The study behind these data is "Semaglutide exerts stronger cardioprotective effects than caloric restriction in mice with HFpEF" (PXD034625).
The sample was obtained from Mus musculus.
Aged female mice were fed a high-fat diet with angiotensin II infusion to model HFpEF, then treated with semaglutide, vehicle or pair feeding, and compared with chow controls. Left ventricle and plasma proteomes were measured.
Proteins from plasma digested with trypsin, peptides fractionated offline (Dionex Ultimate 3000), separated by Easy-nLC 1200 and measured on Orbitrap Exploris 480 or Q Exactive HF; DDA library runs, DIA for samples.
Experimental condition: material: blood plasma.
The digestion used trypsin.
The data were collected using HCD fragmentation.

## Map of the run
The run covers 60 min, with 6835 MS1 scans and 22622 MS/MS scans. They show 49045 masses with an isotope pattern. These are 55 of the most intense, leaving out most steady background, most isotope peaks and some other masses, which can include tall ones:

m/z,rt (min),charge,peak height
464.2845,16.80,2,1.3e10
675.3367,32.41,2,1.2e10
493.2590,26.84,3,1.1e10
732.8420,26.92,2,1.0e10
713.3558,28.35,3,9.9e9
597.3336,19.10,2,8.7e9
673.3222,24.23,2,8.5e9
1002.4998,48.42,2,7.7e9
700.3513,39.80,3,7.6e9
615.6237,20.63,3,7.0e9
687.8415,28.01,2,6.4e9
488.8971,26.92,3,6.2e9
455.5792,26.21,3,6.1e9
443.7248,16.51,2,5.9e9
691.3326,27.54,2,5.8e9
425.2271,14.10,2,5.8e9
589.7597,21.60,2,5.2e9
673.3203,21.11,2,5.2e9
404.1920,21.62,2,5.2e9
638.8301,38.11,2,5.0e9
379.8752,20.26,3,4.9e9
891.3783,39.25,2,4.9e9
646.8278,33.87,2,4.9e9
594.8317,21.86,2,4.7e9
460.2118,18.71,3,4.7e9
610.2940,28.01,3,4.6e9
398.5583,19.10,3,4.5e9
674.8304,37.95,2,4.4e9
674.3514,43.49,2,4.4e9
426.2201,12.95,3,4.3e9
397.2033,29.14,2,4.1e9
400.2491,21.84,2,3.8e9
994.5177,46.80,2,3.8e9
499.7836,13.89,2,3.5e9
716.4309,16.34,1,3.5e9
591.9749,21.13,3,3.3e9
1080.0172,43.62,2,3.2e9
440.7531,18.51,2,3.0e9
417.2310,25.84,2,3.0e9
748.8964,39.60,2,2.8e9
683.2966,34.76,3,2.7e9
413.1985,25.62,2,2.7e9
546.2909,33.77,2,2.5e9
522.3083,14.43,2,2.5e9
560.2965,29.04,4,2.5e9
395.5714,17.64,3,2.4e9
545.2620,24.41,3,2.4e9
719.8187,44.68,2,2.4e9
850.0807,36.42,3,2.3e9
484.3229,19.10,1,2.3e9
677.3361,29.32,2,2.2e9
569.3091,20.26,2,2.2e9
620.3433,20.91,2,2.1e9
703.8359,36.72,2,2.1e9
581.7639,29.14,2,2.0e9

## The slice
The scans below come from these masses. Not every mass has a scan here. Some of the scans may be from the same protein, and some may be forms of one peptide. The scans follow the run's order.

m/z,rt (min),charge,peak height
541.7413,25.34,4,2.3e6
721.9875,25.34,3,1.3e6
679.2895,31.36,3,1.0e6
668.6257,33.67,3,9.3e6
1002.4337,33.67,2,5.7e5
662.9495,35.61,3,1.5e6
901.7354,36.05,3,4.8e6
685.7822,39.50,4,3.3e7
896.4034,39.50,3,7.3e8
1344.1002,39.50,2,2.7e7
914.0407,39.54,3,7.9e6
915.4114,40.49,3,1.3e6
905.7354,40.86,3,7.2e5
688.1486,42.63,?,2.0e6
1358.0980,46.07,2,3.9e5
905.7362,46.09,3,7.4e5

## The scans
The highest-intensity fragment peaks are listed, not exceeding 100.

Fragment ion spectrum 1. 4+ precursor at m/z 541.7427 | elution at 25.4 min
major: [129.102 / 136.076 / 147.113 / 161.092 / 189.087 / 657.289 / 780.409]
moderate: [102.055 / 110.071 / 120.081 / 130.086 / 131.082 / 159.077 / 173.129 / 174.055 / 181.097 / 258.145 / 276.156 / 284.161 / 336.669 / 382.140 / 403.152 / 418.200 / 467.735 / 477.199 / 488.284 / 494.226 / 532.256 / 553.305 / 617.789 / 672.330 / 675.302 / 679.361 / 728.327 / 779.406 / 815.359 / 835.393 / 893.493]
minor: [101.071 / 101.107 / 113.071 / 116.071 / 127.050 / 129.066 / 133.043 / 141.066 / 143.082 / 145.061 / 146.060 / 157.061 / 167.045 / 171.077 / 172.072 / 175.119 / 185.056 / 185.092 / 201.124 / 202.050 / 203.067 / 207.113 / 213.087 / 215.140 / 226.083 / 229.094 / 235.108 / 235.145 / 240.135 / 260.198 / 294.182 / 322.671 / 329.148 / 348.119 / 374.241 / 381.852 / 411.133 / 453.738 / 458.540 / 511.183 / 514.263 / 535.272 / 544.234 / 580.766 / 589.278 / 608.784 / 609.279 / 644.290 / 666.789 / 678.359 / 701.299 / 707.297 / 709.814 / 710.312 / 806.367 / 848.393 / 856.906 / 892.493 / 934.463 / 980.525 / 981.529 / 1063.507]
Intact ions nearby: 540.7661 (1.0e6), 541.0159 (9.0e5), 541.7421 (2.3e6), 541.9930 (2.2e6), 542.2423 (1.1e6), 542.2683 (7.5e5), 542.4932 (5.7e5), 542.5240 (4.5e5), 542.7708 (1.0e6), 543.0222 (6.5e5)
Peptide: KC(+57.02)VFHYVENGDSAYW(+31.99)EK
Match probability: 90%
Protein: Complement factor H (Cfh, P06909)
Marked peaks: 147.11 -> y1; 276.16 -> y2; 494.23 -> y3; 657.29 -> y4; 329.15 -> y4++; 728.33 -> y5; 815.36 -> y6; 535.27 -> b4; 672.33 -> b5; 336.67 -> b5++; 835.39 -> b6; 418.20 -> b6++; 934.46 -> b7; 467.74 -> b7++; 1063.51 -> b8; 532.26 -> b8++; 589.28 -> b9++; 617.79 -> b10++; 675.30 -> b11++; 129.10 -> y1-H2O; 130.09 -> y1-NH3; 258.15 -> y2-H2O; 477.20 -> y3-NH3; 710.31 -> y5-H2O; 580.77 -> b9-NH3++; 608.78 -> b10-H2O++; 609.28 -> b10-NH3++; 666.79 -> b11-NH3++; 709.81 -> b12-H2O++; 101.11 -> a1; 131.08 -> internal SA-CO; 141.07 -> internal SA-H2O; 159.08 -> internal SA; 172.07 -> internal NG; 185.06 -> internal DS-H2O; 203.07 -> internal DS; 207.11 -> internal AY-CO; 235.11 -> internal AY; 348.12 -> internal W(+31.99)E; 382.14 -> internal YW(+31.99); 511.18 -> internal YW(+31.99)E; 544.23 -> internal C(+57.02)VFH; 102.06 -> Imm-E; 110.07 -> Imm-H; 120.08 -> Imm-F; 133.04 -> Imm-C(cam); 136.08 -> Imm-Y

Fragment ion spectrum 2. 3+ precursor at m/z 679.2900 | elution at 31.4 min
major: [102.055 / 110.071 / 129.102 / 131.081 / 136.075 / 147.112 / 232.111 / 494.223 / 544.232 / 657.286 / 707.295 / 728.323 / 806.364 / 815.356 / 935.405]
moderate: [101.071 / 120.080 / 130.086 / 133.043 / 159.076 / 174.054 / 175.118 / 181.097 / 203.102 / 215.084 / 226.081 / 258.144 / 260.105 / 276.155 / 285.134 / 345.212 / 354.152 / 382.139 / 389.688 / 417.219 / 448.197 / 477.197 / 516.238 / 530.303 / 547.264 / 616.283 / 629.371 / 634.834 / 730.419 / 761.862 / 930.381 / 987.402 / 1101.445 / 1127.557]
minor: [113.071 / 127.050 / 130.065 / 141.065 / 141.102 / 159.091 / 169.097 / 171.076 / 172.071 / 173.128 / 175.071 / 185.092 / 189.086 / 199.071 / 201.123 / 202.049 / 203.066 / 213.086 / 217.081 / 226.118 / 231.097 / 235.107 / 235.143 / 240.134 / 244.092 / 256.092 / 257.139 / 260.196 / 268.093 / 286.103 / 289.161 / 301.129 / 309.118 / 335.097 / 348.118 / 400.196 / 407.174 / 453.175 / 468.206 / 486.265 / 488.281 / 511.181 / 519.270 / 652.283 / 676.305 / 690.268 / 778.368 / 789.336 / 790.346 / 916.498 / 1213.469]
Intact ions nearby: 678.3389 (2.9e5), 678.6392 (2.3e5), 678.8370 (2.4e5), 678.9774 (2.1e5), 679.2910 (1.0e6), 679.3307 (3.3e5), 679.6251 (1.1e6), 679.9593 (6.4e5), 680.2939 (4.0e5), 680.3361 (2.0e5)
Against scan 1, the neutral mass is about 128.09 Da lighter. Recurring here: that scan's y1, y2, y3, y4, y5 and y6. Moved by the same mass, divided by the ion's charge: scan 1's b4 to 407.17 (b3 here), b5 to 544.23 (b4 here), b6 to 707.30 (b5 here), b6++ to 354.15 (b5++ here), b7 to 806.36 (b6 here).
Peptide: C(+57.02)VFHYVENGDSAYW(+31.99)EK
Match probability: 90%
Protein: Complement factor H (Cfh, P06909)
Marked peaks: 147.11 -> y1; 276.16 -> y2; 494.22 -> y3; 657.29 -> y4; 728.32 -> y5; 815.36 -> y6; 930.38 -> y7; 987.40 -> y8; 1101.45 -> y9; 260.11 -> b2; 407.17 -> b3; 544.23 -> b4; 707.30 -> b5; 354.15 -> b5++; 806.36 -> b6; 935.41 -> b7; 468.21 -> b7++; 129.10 -> y1-H2O; 130.09 -> y1-NH3; 258.14 -> y2-H2O; 477.20 -> y3-NH3; 1213.47 -> y10-NH3; 133.04 -> a1; 232.11 -> a2; 516.24 -> a4; 778.37 -> a6; 131.08 -> internal SA-CO; 141.07 -> internal SA-H2O; 159.08 -> internal SA; 172.07 -> internal NG; 175.07 -> internal DS-CO; 203.07 -> internal DS; 226.08 -> internal EN-H2O; 235.11 -> internal AY; 244.09 -> internal EN; 257.14 -> internal FH-CO; 285.13 -> internal FH; 301.13 -> internal HY; 348.12 -> internal W(+31.99)E; 382.14 -> internal YW(+31.99); 400.20 -> internal HYV; 448.20 -> internal FHY; 453.18 -> internal AYW(+31.99); 511.18 -> internal YW(+31.99)E; 547.26 -> internal VFHY; 102.06 -> Imm-E; 110.07 -> Imm-H; 120.08 -> Imm-F; 136.08 -> Imm-Y; 159.09 -> Imm-W

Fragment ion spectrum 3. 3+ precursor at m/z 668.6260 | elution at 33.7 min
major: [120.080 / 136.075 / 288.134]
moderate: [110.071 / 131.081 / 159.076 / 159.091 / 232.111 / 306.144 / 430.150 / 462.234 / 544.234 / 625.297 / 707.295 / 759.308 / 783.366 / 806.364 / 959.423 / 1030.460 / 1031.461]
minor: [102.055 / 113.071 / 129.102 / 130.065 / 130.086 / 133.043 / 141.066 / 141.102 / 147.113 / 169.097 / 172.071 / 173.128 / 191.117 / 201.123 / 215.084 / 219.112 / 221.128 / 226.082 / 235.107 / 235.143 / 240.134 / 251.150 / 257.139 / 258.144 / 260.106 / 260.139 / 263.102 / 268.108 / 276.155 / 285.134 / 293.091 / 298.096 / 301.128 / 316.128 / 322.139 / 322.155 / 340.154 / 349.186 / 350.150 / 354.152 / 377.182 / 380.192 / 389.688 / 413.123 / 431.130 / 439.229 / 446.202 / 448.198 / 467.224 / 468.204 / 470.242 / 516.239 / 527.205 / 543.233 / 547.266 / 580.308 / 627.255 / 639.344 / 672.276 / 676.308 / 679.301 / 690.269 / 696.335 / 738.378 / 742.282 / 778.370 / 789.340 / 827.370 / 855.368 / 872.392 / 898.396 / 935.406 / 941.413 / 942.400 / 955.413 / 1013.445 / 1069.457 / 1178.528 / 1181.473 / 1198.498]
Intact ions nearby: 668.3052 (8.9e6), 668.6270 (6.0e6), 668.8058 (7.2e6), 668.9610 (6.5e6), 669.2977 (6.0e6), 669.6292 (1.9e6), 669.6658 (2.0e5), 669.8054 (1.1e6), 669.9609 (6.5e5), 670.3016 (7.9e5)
Relative to scan 2, the neutral mass is about 31.99 Da lighter. The peaks in common include scan 2's b4, b5, b5++, b6, b7, b7++, y1 and y2. Shifted by that mass: scan 2's y3 to 462.23, y4 to 625.30, y5 to 696.34, y6 to 783.37, y7 to 898.40.
Peptide: C(+57.02)VFHYVENGDSAYWEK
Match probability: 99%
Protein: Complement factor H (Cfh, P06909)
Marked peaks: 147.11 -> y1; 276.16 -> y2; 462.23 -> y3; 625.30 -> y4; 696.34 -> y5; 783.37 -> y6; 898.40 -> y7; 955.41 -> y8; 1069.46 -> y9; 1198.50 -> y10; 260.11 -> b2; 544.23 -> b4; 707.30 -> b5; 354.15 -> b5++; 806.36 -> b6; 935.41 -> b7; 468.20 -> b7++; 129.10 -> y1-H2O; 130.09 -> y1-NH3; 258.14 -> y2-H2O; 679.30 -> y5-NH3; 340.15 -> y5-NH3++; 1181.47 -> y10-NH3; 133.04 -> a1; 232.11 -> a2; 516.24 -> a4; 778.37 -> a6; 131.08 -> internal SA-CO; 141.07 -> internal SA-H2O; 159.08 -> internal SA; 172.07 -> internal NG; 235.11 -> internal AY; 257.14 -> internal FH-CO; 285.13 -> internal FH; 288.13 -> internal WE-CO; 301.13 -> internal HY; 316.13 -> internal WE; 322.14 -> internal SAY; 322.16 -> internal YW-CO; 350.15 -> internal YW; 448.20 -> internal FHY; 547.27 -> internal VFHY; 102.06 -> Imm-E; 110.07 -> Imm-H; 120.08 -> Imm-F; 136.08 -> Imm-Y; 159.09 -> Imm-W

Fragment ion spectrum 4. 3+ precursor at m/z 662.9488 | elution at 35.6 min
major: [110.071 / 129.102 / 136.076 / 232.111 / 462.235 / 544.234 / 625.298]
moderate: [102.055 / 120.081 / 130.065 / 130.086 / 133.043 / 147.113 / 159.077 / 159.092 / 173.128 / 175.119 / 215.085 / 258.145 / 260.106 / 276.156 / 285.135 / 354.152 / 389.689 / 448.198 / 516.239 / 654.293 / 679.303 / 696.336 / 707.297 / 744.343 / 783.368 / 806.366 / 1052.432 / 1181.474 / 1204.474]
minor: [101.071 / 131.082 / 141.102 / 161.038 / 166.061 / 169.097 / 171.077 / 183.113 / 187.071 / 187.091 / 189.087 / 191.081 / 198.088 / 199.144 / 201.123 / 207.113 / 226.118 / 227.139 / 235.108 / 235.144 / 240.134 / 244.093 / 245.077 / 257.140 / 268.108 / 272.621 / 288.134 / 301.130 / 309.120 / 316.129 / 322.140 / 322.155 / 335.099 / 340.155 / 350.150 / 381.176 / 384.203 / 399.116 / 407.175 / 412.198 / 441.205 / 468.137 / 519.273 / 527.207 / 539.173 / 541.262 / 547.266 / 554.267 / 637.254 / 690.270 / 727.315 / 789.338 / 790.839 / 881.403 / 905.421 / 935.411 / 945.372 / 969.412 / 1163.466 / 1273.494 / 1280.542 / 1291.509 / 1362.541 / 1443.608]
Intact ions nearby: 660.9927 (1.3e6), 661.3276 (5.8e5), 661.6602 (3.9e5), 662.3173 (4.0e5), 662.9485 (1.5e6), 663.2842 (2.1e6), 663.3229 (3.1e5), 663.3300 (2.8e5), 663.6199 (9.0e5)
Compared with scan 3, this peptide measures about 17.03 Da lighter. Recurring here: scan 3's b6, b7, y1, y2, y3, y4, y5 and y6. Moved by the same mass: that scan's y9 to 1052.43, y10 to 1181.47.
Peptide: C(+57.02)VFHYVEN(-17.03)GDSAYWEK
Match probability: 70%
Protein: Complement factor H (Cfh, P06909), if the peptide is right
Marked peaks: 147.11 -> y1; 276.16 -> y2; 462.24 -> y3; 625.30 -> y4; 696.34 -> y5; 783.37 -> y6; 1052.43 -> y9; 1181.47 -> y10; 1280.54 -> y11; 1443.61 -> y12; 790.84 -> y13++; 260.11 -> b2; 407.18 -> b3; 544.23 -> b4; 272.62 -> b4++; 707.30 -> b5; 354.15 -> b5++; 806.37 -> b6; 935.41 -> b7; 1204.47 -> b10; 1291.51 -> b11; 1362.54 -> b12; 129.10 -> y1-H2O; 130.09 -> y1-NH3; 258.15 -> y2-H2O; 679.30 -> y5-NH3; 340.16 -> y5-NH3++; 1163.47 -> y10-H2O; 1273.49 -> b11-H2O; 637.25 -> b11-H2O++; 133.04 -> a1; 232.11 -> a2; 516.24 -> a4; 131.08 -> internal SA-CO; 159.08 -> internal SA; 207.11 -> internal AY-CO; 235.11 -> internal AY; 257.14 -> internal FH-CO; 285.14 -> internal FH; 288.13 -> internal WE-CO; 301.13 -> internal HY; 316.13 -> internal WE; 322.14 -> internal SAY; 322.16 -> internal YW-CO; 350.15 -> internal YW; 384.20 -> internal VFH; 399.12 -> internal EN(-17.03)GD; 448.20 -> internal FHY; 547.27 -> internal VFHY; 102.06 -> Imm-E; 110.07 -> Imm-H; 120.08 -> Imm-F; 136.08 -> Imm-Y; 159.09 -> Imm-W

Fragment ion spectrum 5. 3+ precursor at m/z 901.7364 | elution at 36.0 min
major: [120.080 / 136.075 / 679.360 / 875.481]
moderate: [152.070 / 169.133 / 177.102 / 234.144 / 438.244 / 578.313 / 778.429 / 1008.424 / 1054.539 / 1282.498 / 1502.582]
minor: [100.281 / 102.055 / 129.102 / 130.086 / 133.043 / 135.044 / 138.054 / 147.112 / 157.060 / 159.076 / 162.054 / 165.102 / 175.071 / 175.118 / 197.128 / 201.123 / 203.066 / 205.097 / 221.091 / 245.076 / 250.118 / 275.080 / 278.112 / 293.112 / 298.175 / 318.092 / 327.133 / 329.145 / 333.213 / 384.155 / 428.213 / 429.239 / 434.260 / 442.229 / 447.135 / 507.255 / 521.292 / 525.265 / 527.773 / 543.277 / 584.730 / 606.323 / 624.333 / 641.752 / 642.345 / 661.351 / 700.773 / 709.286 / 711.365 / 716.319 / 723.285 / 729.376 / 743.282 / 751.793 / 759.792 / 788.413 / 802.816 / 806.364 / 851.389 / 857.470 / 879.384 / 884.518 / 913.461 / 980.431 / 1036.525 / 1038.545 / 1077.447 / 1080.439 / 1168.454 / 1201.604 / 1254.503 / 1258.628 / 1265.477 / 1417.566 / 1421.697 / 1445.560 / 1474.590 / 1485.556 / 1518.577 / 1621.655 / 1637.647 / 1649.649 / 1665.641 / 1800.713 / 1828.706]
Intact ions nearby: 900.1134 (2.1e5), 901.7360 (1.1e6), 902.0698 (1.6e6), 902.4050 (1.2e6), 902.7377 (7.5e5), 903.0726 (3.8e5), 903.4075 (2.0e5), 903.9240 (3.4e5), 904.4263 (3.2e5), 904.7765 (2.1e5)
Peptide: no peptide assigned

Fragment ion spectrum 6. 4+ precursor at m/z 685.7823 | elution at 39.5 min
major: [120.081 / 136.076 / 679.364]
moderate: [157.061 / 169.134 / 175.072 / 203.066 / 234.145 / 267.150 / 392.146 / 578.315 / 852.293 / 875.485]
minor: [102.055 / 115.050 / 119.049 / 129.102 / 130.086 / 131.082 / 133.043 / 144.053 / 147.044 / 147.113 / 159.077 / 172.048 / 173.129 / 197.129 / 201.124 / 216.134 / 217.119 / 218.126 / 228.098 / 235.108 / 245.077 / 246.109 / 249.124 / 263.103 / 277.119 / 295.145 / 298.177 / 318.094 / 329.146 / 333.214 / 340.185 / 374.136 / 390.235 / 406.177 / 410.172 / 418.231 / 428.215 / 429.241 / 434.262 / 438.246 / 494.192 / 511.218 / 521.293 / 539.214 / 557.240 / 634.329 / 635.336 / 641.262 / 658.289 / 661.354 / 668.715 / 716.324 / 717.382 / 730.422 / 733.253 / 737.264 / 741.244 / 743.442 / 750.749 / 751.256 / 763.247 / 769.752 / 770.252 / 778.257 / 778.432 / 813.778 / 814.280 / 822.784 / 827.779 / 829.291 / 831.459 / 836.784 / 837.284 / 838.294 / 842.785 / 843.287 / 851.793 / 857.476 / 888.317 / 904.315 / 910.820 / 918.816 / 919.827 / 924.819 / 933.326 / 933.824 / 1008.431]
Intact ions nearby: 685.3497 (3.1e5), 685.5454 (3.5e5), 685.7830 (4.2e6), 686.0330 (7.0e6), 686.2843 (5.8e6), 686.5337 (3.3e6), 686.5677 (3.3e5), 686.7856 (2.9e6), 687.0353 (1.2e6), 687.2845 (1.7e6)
Peptide: SDDEIRYEC(+57.02)NYGFYPVTGSTVSK with an iron(III) ion in place of three protons (+52.911 Da); the site is not settled
Match probability: 90%
Protein: Complement factor H (Cfh, P06909)
Marked peaks: 147.11 -> y1; 234.15 -> y2; 333.21 -> y3; 434.26 -> y4; 521.29 -> y5; 578.32 -> y6; 679.36 -> y7; 340.19 -> y7++; 778.43 -> y8; 875.49 -> y9; 438.25 -> y9++; 203.07 -> b2; 318.09 -> b3; 716.32 -> b6; 778.26 -> b12++; 851.79 -> b13++; 933.33 -> b14++; 129.10 -> y1-H2O; 130.09 -> y1-NH3; 216.13 -> y2-H2O; 217.12 -> y2-NH3; 661.35 -> y7-H2O; 857.48 -> y9-H2O; 429.24 -> y9-H2O++; 842.79 -> b13-H2O++; 175.07 -> a2; 131.08 -> internal TG-CO; 159.08 -> internal TG; 169.13 -> internal PV-CO; 173.13 -> internal VT-CO; 197.13 -> internal PV; 201.12 -> internal VT; 228.10 -> internal TGS-H2O; 245.08 -> internal DE; 246.11 -> internal TGS; 298.18 -> internal PVT; 102.06 -> Imm-E; 120.08 -> Imm-F; 133.04 -> Imm-C(cam); 136.08 -> Imm-Y

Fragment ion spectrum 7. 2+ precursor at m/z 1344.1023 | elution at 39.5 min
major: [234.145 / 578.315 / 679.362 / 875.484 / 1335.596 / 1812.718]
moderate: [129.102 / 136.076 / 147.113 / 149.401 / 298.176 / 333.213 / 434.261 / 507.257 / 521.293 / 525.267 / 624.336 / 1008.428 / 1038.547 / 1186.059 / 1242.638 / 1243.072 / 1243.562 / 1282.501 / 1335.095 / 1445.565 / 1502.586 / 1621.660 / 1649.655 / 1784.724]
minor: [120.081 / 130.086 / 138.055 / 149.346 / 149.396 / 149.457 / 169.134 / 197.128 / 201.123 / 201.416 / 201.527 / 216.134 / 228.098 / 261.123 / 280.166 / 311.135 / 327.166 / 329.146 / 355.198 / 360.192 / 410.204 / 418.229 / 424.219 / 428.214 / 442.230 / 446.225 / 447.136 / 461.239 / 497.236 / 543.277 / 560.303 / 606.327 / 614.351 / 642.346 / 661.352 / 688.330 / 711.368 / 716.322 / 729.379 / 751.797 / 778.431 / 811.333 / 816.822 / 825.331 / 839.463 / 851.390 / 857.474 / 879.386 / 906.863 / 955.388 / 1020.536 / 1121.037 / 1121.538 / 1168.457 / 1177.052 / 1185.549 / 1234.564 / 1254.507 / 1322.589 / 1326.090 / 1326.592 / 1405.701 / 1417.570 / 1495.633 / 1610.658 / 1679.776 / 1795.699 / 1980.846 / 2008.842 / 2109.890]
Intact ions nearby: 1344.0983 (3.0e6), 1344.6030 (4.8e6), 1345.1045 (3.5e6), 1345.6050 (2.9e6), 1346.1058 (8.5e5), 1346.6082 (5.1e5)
Relative to scan 6, the neutral mass is about 52.91 Da lighter. The peaks in common include scan 6's y2, y3, y4, y5, y6, y7, y8 and y9. Moved by the same mass, divided by the ion's charge: scan 6's b12++ to 751.80, b13++ to 825.33, b14++ to 906.86.
Peptide: SDDEIRYEC(+57.02)NYGFYPVTGSTVSK
Match probability: 99%
Protein: Complement factor H (Cfh, P06909)
Marked peaks: 147.11 -> y1; 234.15 -> y2; 333.21 -> y3; 434.26 -> y4; 521.29 -> y5; 578.32 -> y6; 679.36 -> y7; 778.43 -> y8; 875.48 -> y9; 1038.55 -> y10; 1242.64 -> y12; 1405.70 -> y13; 1679.78 -> y15; 1121.04 -> y19++; 1185.55 -> y20++; 1243.07 -> y21++; 447.14 -> b4; 716.32 -> b6; 879.39 -> b7; 1008.43 -> b8; 1168.46 -> b9; 1282.50 -> b10; 1445.57 -> b11; 1502.59 -> b12; 751.80 -> b12++; 1649.66 -> b13; 825.33 -> b13++; 1812.72 -> b14; 906.86 -> b14++; 955.39 -> b15++; 2008.84 -> b16; 2109.89 -> b17; 129.10 -> y1-H2O; 130.09 -> y1-NH3; 216.13 -> y2-H2O; 560.30 -> y6-H2O; 661.35 -> y7-H2O; 857.47 -> y9-H2O; 1020.54 -> y10-H2O; 1177.05 -> y20-NH3++; 1234.56 -> y21-NH3++; 816.82 -> b13-NH3++; 1795.70 -> b14-NH3; 688.33 -> a6; 851.39 -> a7; 1254.51 -> a10; 1417.57 -> a11; 1621.66 -> a13; 1784.72 -> a14; 1980.85 -> a16; 1335.10 -> precursor-H2O++; 1335.60 -> precursor-NH3++; 169.13 -> internal PV-CO; 197.13 -> internal PV; 201.12 -> internal VT; 261.12 -> internal YP; 280.17 -> internal PVT-H2O; 298.18 -> internal PVT; 355.20 -> internal PVTG; 360.19 -> internal YPV; 442.23 -> internal PVTGS; 461.24 -> internal YPVT; 507.26 -> internal FYPV; 543.28 -> internal PVTGST; 120.08 -> Imm-F; 136.08 -> Imm-Y; 1121.54 -> y19++ iso1; 1186.06 -> y20++ iso1; 1243.56 -> y21++ iso1

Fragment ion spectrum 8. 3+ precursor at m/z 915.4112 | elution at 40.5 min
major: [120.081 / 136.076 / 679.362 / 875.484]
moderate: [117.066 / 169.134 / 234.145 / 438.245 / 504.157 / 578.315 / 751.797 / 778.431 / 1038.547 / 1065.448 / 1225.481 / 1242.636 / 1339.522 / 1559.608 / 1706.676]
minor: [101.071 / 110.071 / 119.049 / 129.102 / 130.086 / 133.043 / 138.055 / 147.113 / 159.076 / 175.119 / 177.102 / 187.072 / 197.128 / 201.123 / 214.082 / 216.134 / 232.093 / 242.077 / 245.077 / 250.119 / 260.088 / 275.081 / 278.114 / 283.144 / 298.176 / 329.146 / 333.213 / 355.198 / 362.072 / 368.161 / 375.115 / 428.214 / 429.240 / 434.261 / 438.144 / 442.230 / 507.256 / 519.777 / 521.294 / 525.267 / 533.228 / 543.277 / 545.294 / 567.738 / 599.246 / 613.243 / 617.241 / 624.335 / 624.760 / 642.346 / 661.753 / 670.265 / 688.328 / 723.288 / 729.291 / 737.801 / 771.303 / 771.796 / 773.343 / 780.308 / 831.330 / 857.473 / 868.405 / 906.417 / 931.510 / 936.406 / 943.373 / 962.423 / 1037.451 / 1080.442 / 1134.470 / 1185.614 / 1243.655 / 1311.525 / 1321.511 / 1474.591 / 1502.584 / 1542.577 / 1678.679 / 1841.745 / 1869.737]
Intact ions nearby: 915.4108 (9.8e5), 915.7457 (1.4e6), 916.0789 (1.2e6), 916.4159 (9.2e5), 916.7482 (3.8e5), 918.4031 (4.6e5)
Against scan 7, the neutral mass is about 57.02 Da heavier. The peaks in common include scan 7's y4, y5, y6, y7, y8, y9, y10 and y12. Shifted by that mass: that scan's b4 to 504.16, b6 to 773.34, b7 to 936.41, b8 to 1065.45, b9 to 1225.48.
Peptide: (+57.02)-SDDEIRYEC(+57.02)NYGFYPVTGSTVSK
Match probability: 65%
Protein: Complement factor H (Cfh, P06909), if the peptide is right
Marked peaks: 147.11 -> y1; 234.15 -> y2; 333.21 -> y3; 434.26 -> y4; 521.29 -> y5; 578.32 -> y6; 679.36 -> y7; 778.43 -> y8; 875.48 -> y9; 438.25 -> y9++; 1038.55 -> y10; 519.78 -> y10++; 1185.61 -> y11; 1242.64 -> y12; 260.09 -> b2; 375.12 -> b3; 504.16 -> b4; 617.24 -> b5; 773.34 -> b6; 936.41 -> b7; 1065.45 -> b8; 533.23 -> b8++; 1225.48 -> b9; 613.24 -> b9++; 1339.52 -> b10; 670.27 -> b10++; 1502.58 -> b11; 751.80 -> b11++; 1559.61 -> b12; 780.31 -> b12++; 1706.68 -> b13; 1869.74 -> b14; 129.10 -> y1-H2O; 130.09 -> y1-NH3; 216.13 -> y2-H2O; 857.47 -> y9-H2O; 429.24 -> y9-H2O++; 242.08 -> b2-H2O; 1321.51 -> b10-H2O; 661.75 -> b10-NH3++; 1542.58 -> b12-NH3; 771.30 -> b12-H2O++; 771.80 -> b12-NH3++; 117.07 -> a1; 232.09 -> a2; 1037.45 -> a8; 1311.53 -> a10; 1474.59 -> a11; 1678.68 -> a13; 1841.75 -> a14; 159.08 -> internal TG; 169.13 -> internal PV-CO; 197.13 -> internal PV; 201.12 -> internal VT; 245.08 -> internal DE; 250.12 -> internal NY-CO; 275.08 -> internal C(+57.02)N; 278.11 -> internal NY; 298.18 -> internal PVT; 355.20 -> internal PVTG; 368.16 -> internal YGF; 438.14 -> internal C(+57.02)NY; 442.23 -> internal PVTGS; 543.28 -> internal PVTGST; 120.08 -> Imm-F; 133.04 -> Imm-C(cam); 136.08 -> Imm-Y

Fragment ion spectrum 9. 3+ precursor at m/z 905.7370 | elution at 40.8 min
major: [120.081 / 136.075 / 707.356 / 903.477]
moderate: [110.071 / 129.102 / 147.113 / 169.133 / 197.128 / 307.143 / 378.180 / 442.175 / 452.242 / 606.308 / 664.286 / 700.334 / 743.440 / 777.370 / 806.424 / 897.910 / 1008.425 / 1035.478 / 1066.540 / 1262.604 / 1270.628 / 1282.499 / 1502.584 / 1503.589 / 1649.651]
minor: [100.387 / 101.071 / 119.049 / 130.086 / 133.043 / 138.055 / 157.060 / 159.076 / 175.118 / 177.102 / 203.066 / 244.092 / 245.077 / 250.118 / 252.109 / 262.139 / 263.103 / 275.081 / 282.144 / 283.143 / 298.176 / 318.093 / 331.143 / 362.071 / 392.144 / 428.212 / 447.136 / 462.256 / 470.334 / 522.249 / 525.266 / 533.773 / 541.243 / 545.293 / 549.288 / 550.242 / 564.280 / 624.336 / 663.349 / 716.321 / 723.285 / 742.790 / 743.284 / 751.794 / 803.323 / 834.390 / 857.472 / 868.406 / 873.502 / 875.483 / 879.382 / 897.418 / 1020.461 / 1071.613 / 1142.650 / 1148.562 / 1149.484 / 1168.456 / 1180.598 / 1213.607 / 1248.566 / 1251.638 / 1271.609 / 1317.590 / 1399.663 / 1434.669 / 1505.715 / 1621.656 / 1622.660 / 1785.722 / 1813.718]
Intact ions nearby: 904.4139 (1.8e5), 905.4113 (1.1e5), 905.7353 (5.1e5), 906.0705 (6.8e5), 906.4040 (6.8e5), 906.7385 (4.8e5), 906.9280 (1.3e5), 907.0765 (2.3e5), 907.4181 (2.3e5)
Compared with scan 7, this peptide measures about 28.00 Da heavier. Shared peaks include that scan's b7, b8, b9, b10, b12, b12++, b13 and y1. Moved by the same mass: that scan's y2 to 262.14, y4 to 462.26, y5 to 549.29, y6 to 606.31, y7 to 707.36.
Peptide: SDDEIRYEC(+57.02)NYGFYPVTGSTVS(+27.99)K
Match probability: 90%
Protein: Complement factor H (Cfh, P06909)
Marked peaks: 147.11 -> y1; 262.14 -> y2; 462.26 -> y4; 549.29 -> y5; 606.31 -> y6; 707.36 -> y7; 806.42 -> y8; 903.48 -> y9; 452.24 -> y9++; 1066.54 -> y10; 533.77 -> y10++; 1213.61 -> y11; 1270.63 -> y12; 203.07 -> b2; 318.09 -> b3; 447.14 -> b4; 716.32 -> b6; 879.38 -> b7; 1008.43 -> b8; 1168.46 -> b9; 1282.50 -> b10; 723.29 -> b11++; 1502.58 -> b12; 751.79 -> b12++; 1649.65 -> b13; 129.10 -> y1-H2O; 130.09 -> y1-NH3; 525.27 -> y10-NH3++; 742.79 -> b12-H2O++; 743.28 -> b12-NH3++; 1621.66 -> a13; 159.08 -> internal TG; 169.13 -> internal PV-CO; 197.13 -> internal PV; 245.08 -> internal DE; 275.08 -> internal C(+57.02)N; 298.18 -> internal PVT; 120.08 -> Imm-F; 133.04 -> Imm-C(cam); 136.08 -> Imm-Y; 1503.59 -> b12 iso1; 1622.66 -> a13 iso1

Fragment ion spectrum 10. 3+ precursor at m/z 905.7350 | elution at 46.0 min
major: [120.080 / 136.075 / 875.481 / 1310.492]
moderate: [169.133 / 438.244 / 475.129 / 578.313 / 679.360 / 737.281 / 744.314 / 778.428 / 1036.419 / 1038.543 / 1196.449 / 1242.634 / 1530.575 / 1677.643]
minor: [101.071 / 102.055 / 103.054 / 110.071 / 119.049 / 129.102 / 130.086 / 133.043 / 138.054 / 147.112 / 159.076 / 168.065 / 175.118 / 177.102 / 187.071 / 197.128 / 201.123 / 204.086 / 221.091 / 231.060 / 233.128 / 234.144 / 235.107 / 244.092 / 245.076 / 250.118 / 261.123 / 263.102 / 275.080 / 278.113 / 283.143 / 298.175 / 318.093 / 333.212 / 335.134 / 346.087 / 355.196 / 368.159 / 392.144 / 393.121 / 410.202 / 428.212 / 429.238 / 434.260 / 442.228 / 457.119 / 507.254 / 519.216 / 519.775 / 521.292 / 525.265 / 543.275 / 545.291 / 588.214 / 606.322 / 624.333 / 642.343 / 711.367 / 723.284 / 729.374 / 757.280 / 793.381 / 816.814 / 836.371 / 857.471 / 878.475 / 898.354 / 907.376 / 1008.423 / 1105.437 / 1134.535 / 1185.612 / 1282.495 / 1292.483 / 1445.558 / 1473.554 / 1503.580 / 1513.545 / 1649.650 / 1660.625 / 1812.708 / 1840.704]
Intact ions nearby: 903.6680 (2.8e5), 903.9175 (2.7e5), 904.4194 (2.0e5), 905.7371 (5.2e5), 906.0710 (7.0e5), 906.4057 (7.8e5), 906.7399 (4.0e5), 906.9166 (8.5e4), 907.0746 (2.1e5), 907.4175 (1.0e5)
Peptide: (+27.99)-SDDEIRYEC(+57.02)NYGFYPVTGSTVSK
Match probability: 50%
Not ruled out: S(+27.99)DDEIRYEC(+57.02)NYGFYPVTGSTVSK (prob. 40%)
Protein: Complement factor H (Cfh, P06909)
Marked peaks (first sequence): 147.11 -> y1; 234.14 -> y2; 333.21 -> y3; 434.26 -> y4; 521.29 -> y5; 578.31 -> y6; 679.36 -> y7; 778.43 -> y8; 875.48 -> y9; 438.24 -> y9++; 1038.54 -> y10; 519.78 -> y10++; 1185.61 -> y11; 1242.63 -> y12; 231.06 -> b2; 346.09 -> b3; 475.13 -> b4; 588.21 -> b5; 744.31 -> b6; 907.38 -> b7; 1036.42 -> b8; 1196.45 -> b9; 1310.49 -> b10; 1473.55 -> b11; 737.28 -> b11++; 1530.58 -> b12; 1677.64 -> b13; 1840.70 -> b14; 129.10 -> y1-H2O; 130.09 -> y1-NH3; 857.47 -> y9-H2O; 429.24 -> y9-H2O++; 457.12 -> b4-H2O; 1292.48 -> b10-H2O; 1513.55 -> b12-NH3; 757.28 -> b12-NH3++; 1660.63 -> b13-NH3; 318.09 -> a3; 1008.42 -> a8; 1282.50 -> a10; 1445.56 -> a11; 1649.65 -> a13; 1812.71 -> a14; 159.08 -> internal TG; 169.13 -> internal PV-CO; 197.13 -> internal PV; 201.12 -> internal VT; 221.09 -> internal YG; 233.13 -> internal YP-CO; 245.08 -> internal DE; 250.12 -> internal NY-CO; 261.12 -> internal YP; 275.08 -> internal C(+57.02)N; 278.11 -> internal NY; 298.18 -> internal PVT; 335.13 -> internal NYG; 355.20 -> internal PVTG; 368.16 -> internal YGF; 442.23 -> internal PVTGS; 543.28 -> internal PVTGST; 102.06 -> Imm-E; 120.08 -> Imm-F; 133.04 -> Imm-C(cam); 136.08 -> Imm-Y

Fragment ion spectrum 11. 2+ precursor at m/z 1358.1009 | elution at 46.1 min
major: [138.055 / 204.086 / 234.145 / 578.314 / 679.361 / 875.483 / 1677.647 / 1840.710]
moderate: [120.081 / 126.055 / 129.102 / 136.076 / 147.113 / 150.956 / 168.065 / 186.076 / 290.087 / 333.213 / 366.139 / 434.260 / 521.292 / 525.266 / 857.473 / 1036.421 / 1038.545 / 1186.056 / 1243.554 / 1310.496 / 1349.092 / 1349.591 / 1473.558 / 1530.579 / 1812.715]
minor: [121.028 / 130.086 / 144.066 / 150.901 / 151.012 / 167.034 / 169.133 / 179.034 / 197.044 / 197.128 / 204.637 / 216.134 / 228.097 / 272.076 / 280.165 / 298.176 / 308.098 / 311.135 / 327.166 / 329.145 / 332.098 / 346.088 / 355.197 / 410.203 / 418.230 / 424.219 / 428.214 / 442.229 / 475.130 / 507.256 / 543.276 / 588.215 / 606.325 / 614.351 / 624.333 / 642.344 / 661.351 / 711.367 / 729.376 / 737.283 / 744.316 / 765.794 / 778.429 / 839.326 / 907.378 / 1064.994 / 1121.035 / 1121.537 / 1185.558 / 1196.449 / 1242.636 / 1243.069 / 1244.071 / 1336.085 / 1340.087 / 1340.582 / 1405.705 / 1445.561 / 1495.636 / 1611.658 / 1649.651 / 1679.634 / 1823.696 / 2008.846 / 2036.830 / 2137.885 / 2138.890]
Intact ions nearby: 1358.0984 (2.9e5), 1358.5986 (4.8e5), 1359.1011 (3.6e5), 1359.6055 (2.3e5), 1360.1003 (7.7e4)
Relative to scan 7, the neutral mass is about 28.00 Da heavier. Shared peaks include that scan's y8, y9, y10, y12, y13, y19++, y20++ and y21++. Shifted by that mass: scan 7's b4 to 475.13, b6 to 744.32, b7 to 907.38, b8 to 1036.42, b9 to 1196.45.
Peptide: S(+27.99)DDEIRYEC(+57.02)NYGFYPVTGSTVSK
Match probability: 80%
Not ruled out: (+27.99)-SDDEIRYEC(+57.02)NYGFYPVTGSTVSK (prob. 5%)
Protein: Complement factor H (Cfh, P06909)
Marked peaks (first sequence): 147.11 -> y1; 234.15 -> y2; 333.21 -> y3; 434.26 -> y4; 521.29 -> y5; 578.31 -> y6; 679.36 -> y7; 778.43 -> y8; 875.48 -> y9; 1038.55 -> y10; 1242.64 -> y12; 1405.71 -> y13; 1121.04 -> y19++; 1185.56 -> y20++; 1243.07 -> y21++; 346.09 -> b3; 475.13 -> b4; 588.22 -> b5; 744.32 -> b6; 907.38 -> b7; 1036.42 -> b8; 1196.45 -> b9; 1310.50 -> b10; 1473.56 -> b11; 737.28 -> b11++; 1530.58 -> b12; 765.79 -> b12++; 1677.65 -> b13; 839.33 -> b13++; 1840.71 -> b14; 2036.83 -> b16; 2137.89 -> b17; 129.10 -> y1-H2O; 130.09 -> y1-NH3; 216.13 -> y2-H2O; 661.35 -> y7-H2O; 857.47 -> y9-H2O; 1823.70 -> b14-NH3; 1445.56 -> a11; 1649.65 -> a13; 1812.72 -> a14; 2008.85 -> a16; 1349.09 -> precursor-H2O++; 1349.59 -> precursor-NH3++; 169.13 -> internal PV-CO; 197.13 -> internal PV; 280.17 -> internal PVT-H2O; 298.18 -> internal PVT; 355.20 -> internal PVTG; 442.23 -> internal PVTGS; 507.26 -> internal FYPV; 543.28 -> internal PVTGST; 120.08 -> Imm-F; 136.08 -> Imm-Y; 1121.54 -> y19++ iso1; 1186.06 -> y20++ iso1; 2138.89 -> b17 iso1

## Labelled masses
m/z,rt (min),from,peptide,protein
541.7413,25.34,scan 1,KC(+57.02)VFHYVENGDSAYW(+31.99)EK,Cfh
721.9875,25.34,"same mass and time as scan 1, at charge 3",KC(+57.02)VFHYVENGDSAYW(+31.99)EK,Cfh
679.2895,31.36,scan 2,C(+57.02)VFHYVENGDSAYW(+31.99)EK,Cfh
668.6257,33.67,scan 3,C(+57.02)VFHYVENGDSAYWEK,Cfh
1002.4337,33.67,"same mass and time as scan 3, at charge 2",C(+57.02)VFHYVENGDSAYWEK,Cfh
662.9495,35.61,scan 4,C(+57.02)VFHYVEN(-17.03)GDSAYWEK (uncertain),"Cfh, if the peptide is right"
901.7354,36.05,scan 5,unknown,-
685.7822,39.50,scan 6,"SDDEIRYEC(+57.02)NYGFYPVTGSTVSK and an iron(III) ion in place of three protons (+52.911 Da), position not fixed by the fragments",Cfh
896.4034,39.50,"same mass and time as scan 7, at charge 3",SDDEIRYEC(+57.02)NYGFYPVTGSTVSK,Cfh
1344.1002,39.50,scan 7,SDDEIRYEC(+57.02)NYGFYPVTGSTVSK,Cfh
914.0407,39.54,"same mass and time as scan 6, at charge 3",SDDEIRYEC(+57.02)NYGFYPVTGSTVSK + an iron(III) ion in place of three protons (+52.911 Da) (site open),Cfh
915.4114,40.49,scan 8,(+57.02)-SDDEIRYEC(+57.02)NYGFYPVTGSTVSK (uncertain),"Cfh, if the peptide is right"
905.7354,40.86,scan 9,SDDEIRYEC(+57.02)NYGFYPVTGSTVS(+27.99)K,Cfh
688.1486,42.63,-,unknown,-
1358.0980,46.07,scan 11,S(+27.99)DDEIRYEC(+57.02)NYGFYPVTGSTVSK (site uncertain),Cfh
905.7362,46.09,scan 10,(+27.99)-SDDEIRYEC(+57.02)NYGFYPVTGSTVSK (site uncertain),Cfh

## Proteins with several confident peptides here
- Scans 1, 2, 3, 6, 7, 9, 10 and 11: 3 peptides of Complement factor H (Cfh, P06909). These scans cover residues 286-308 and 388-404 of its 1234 residues. Scans 4 and 8 may belong here too.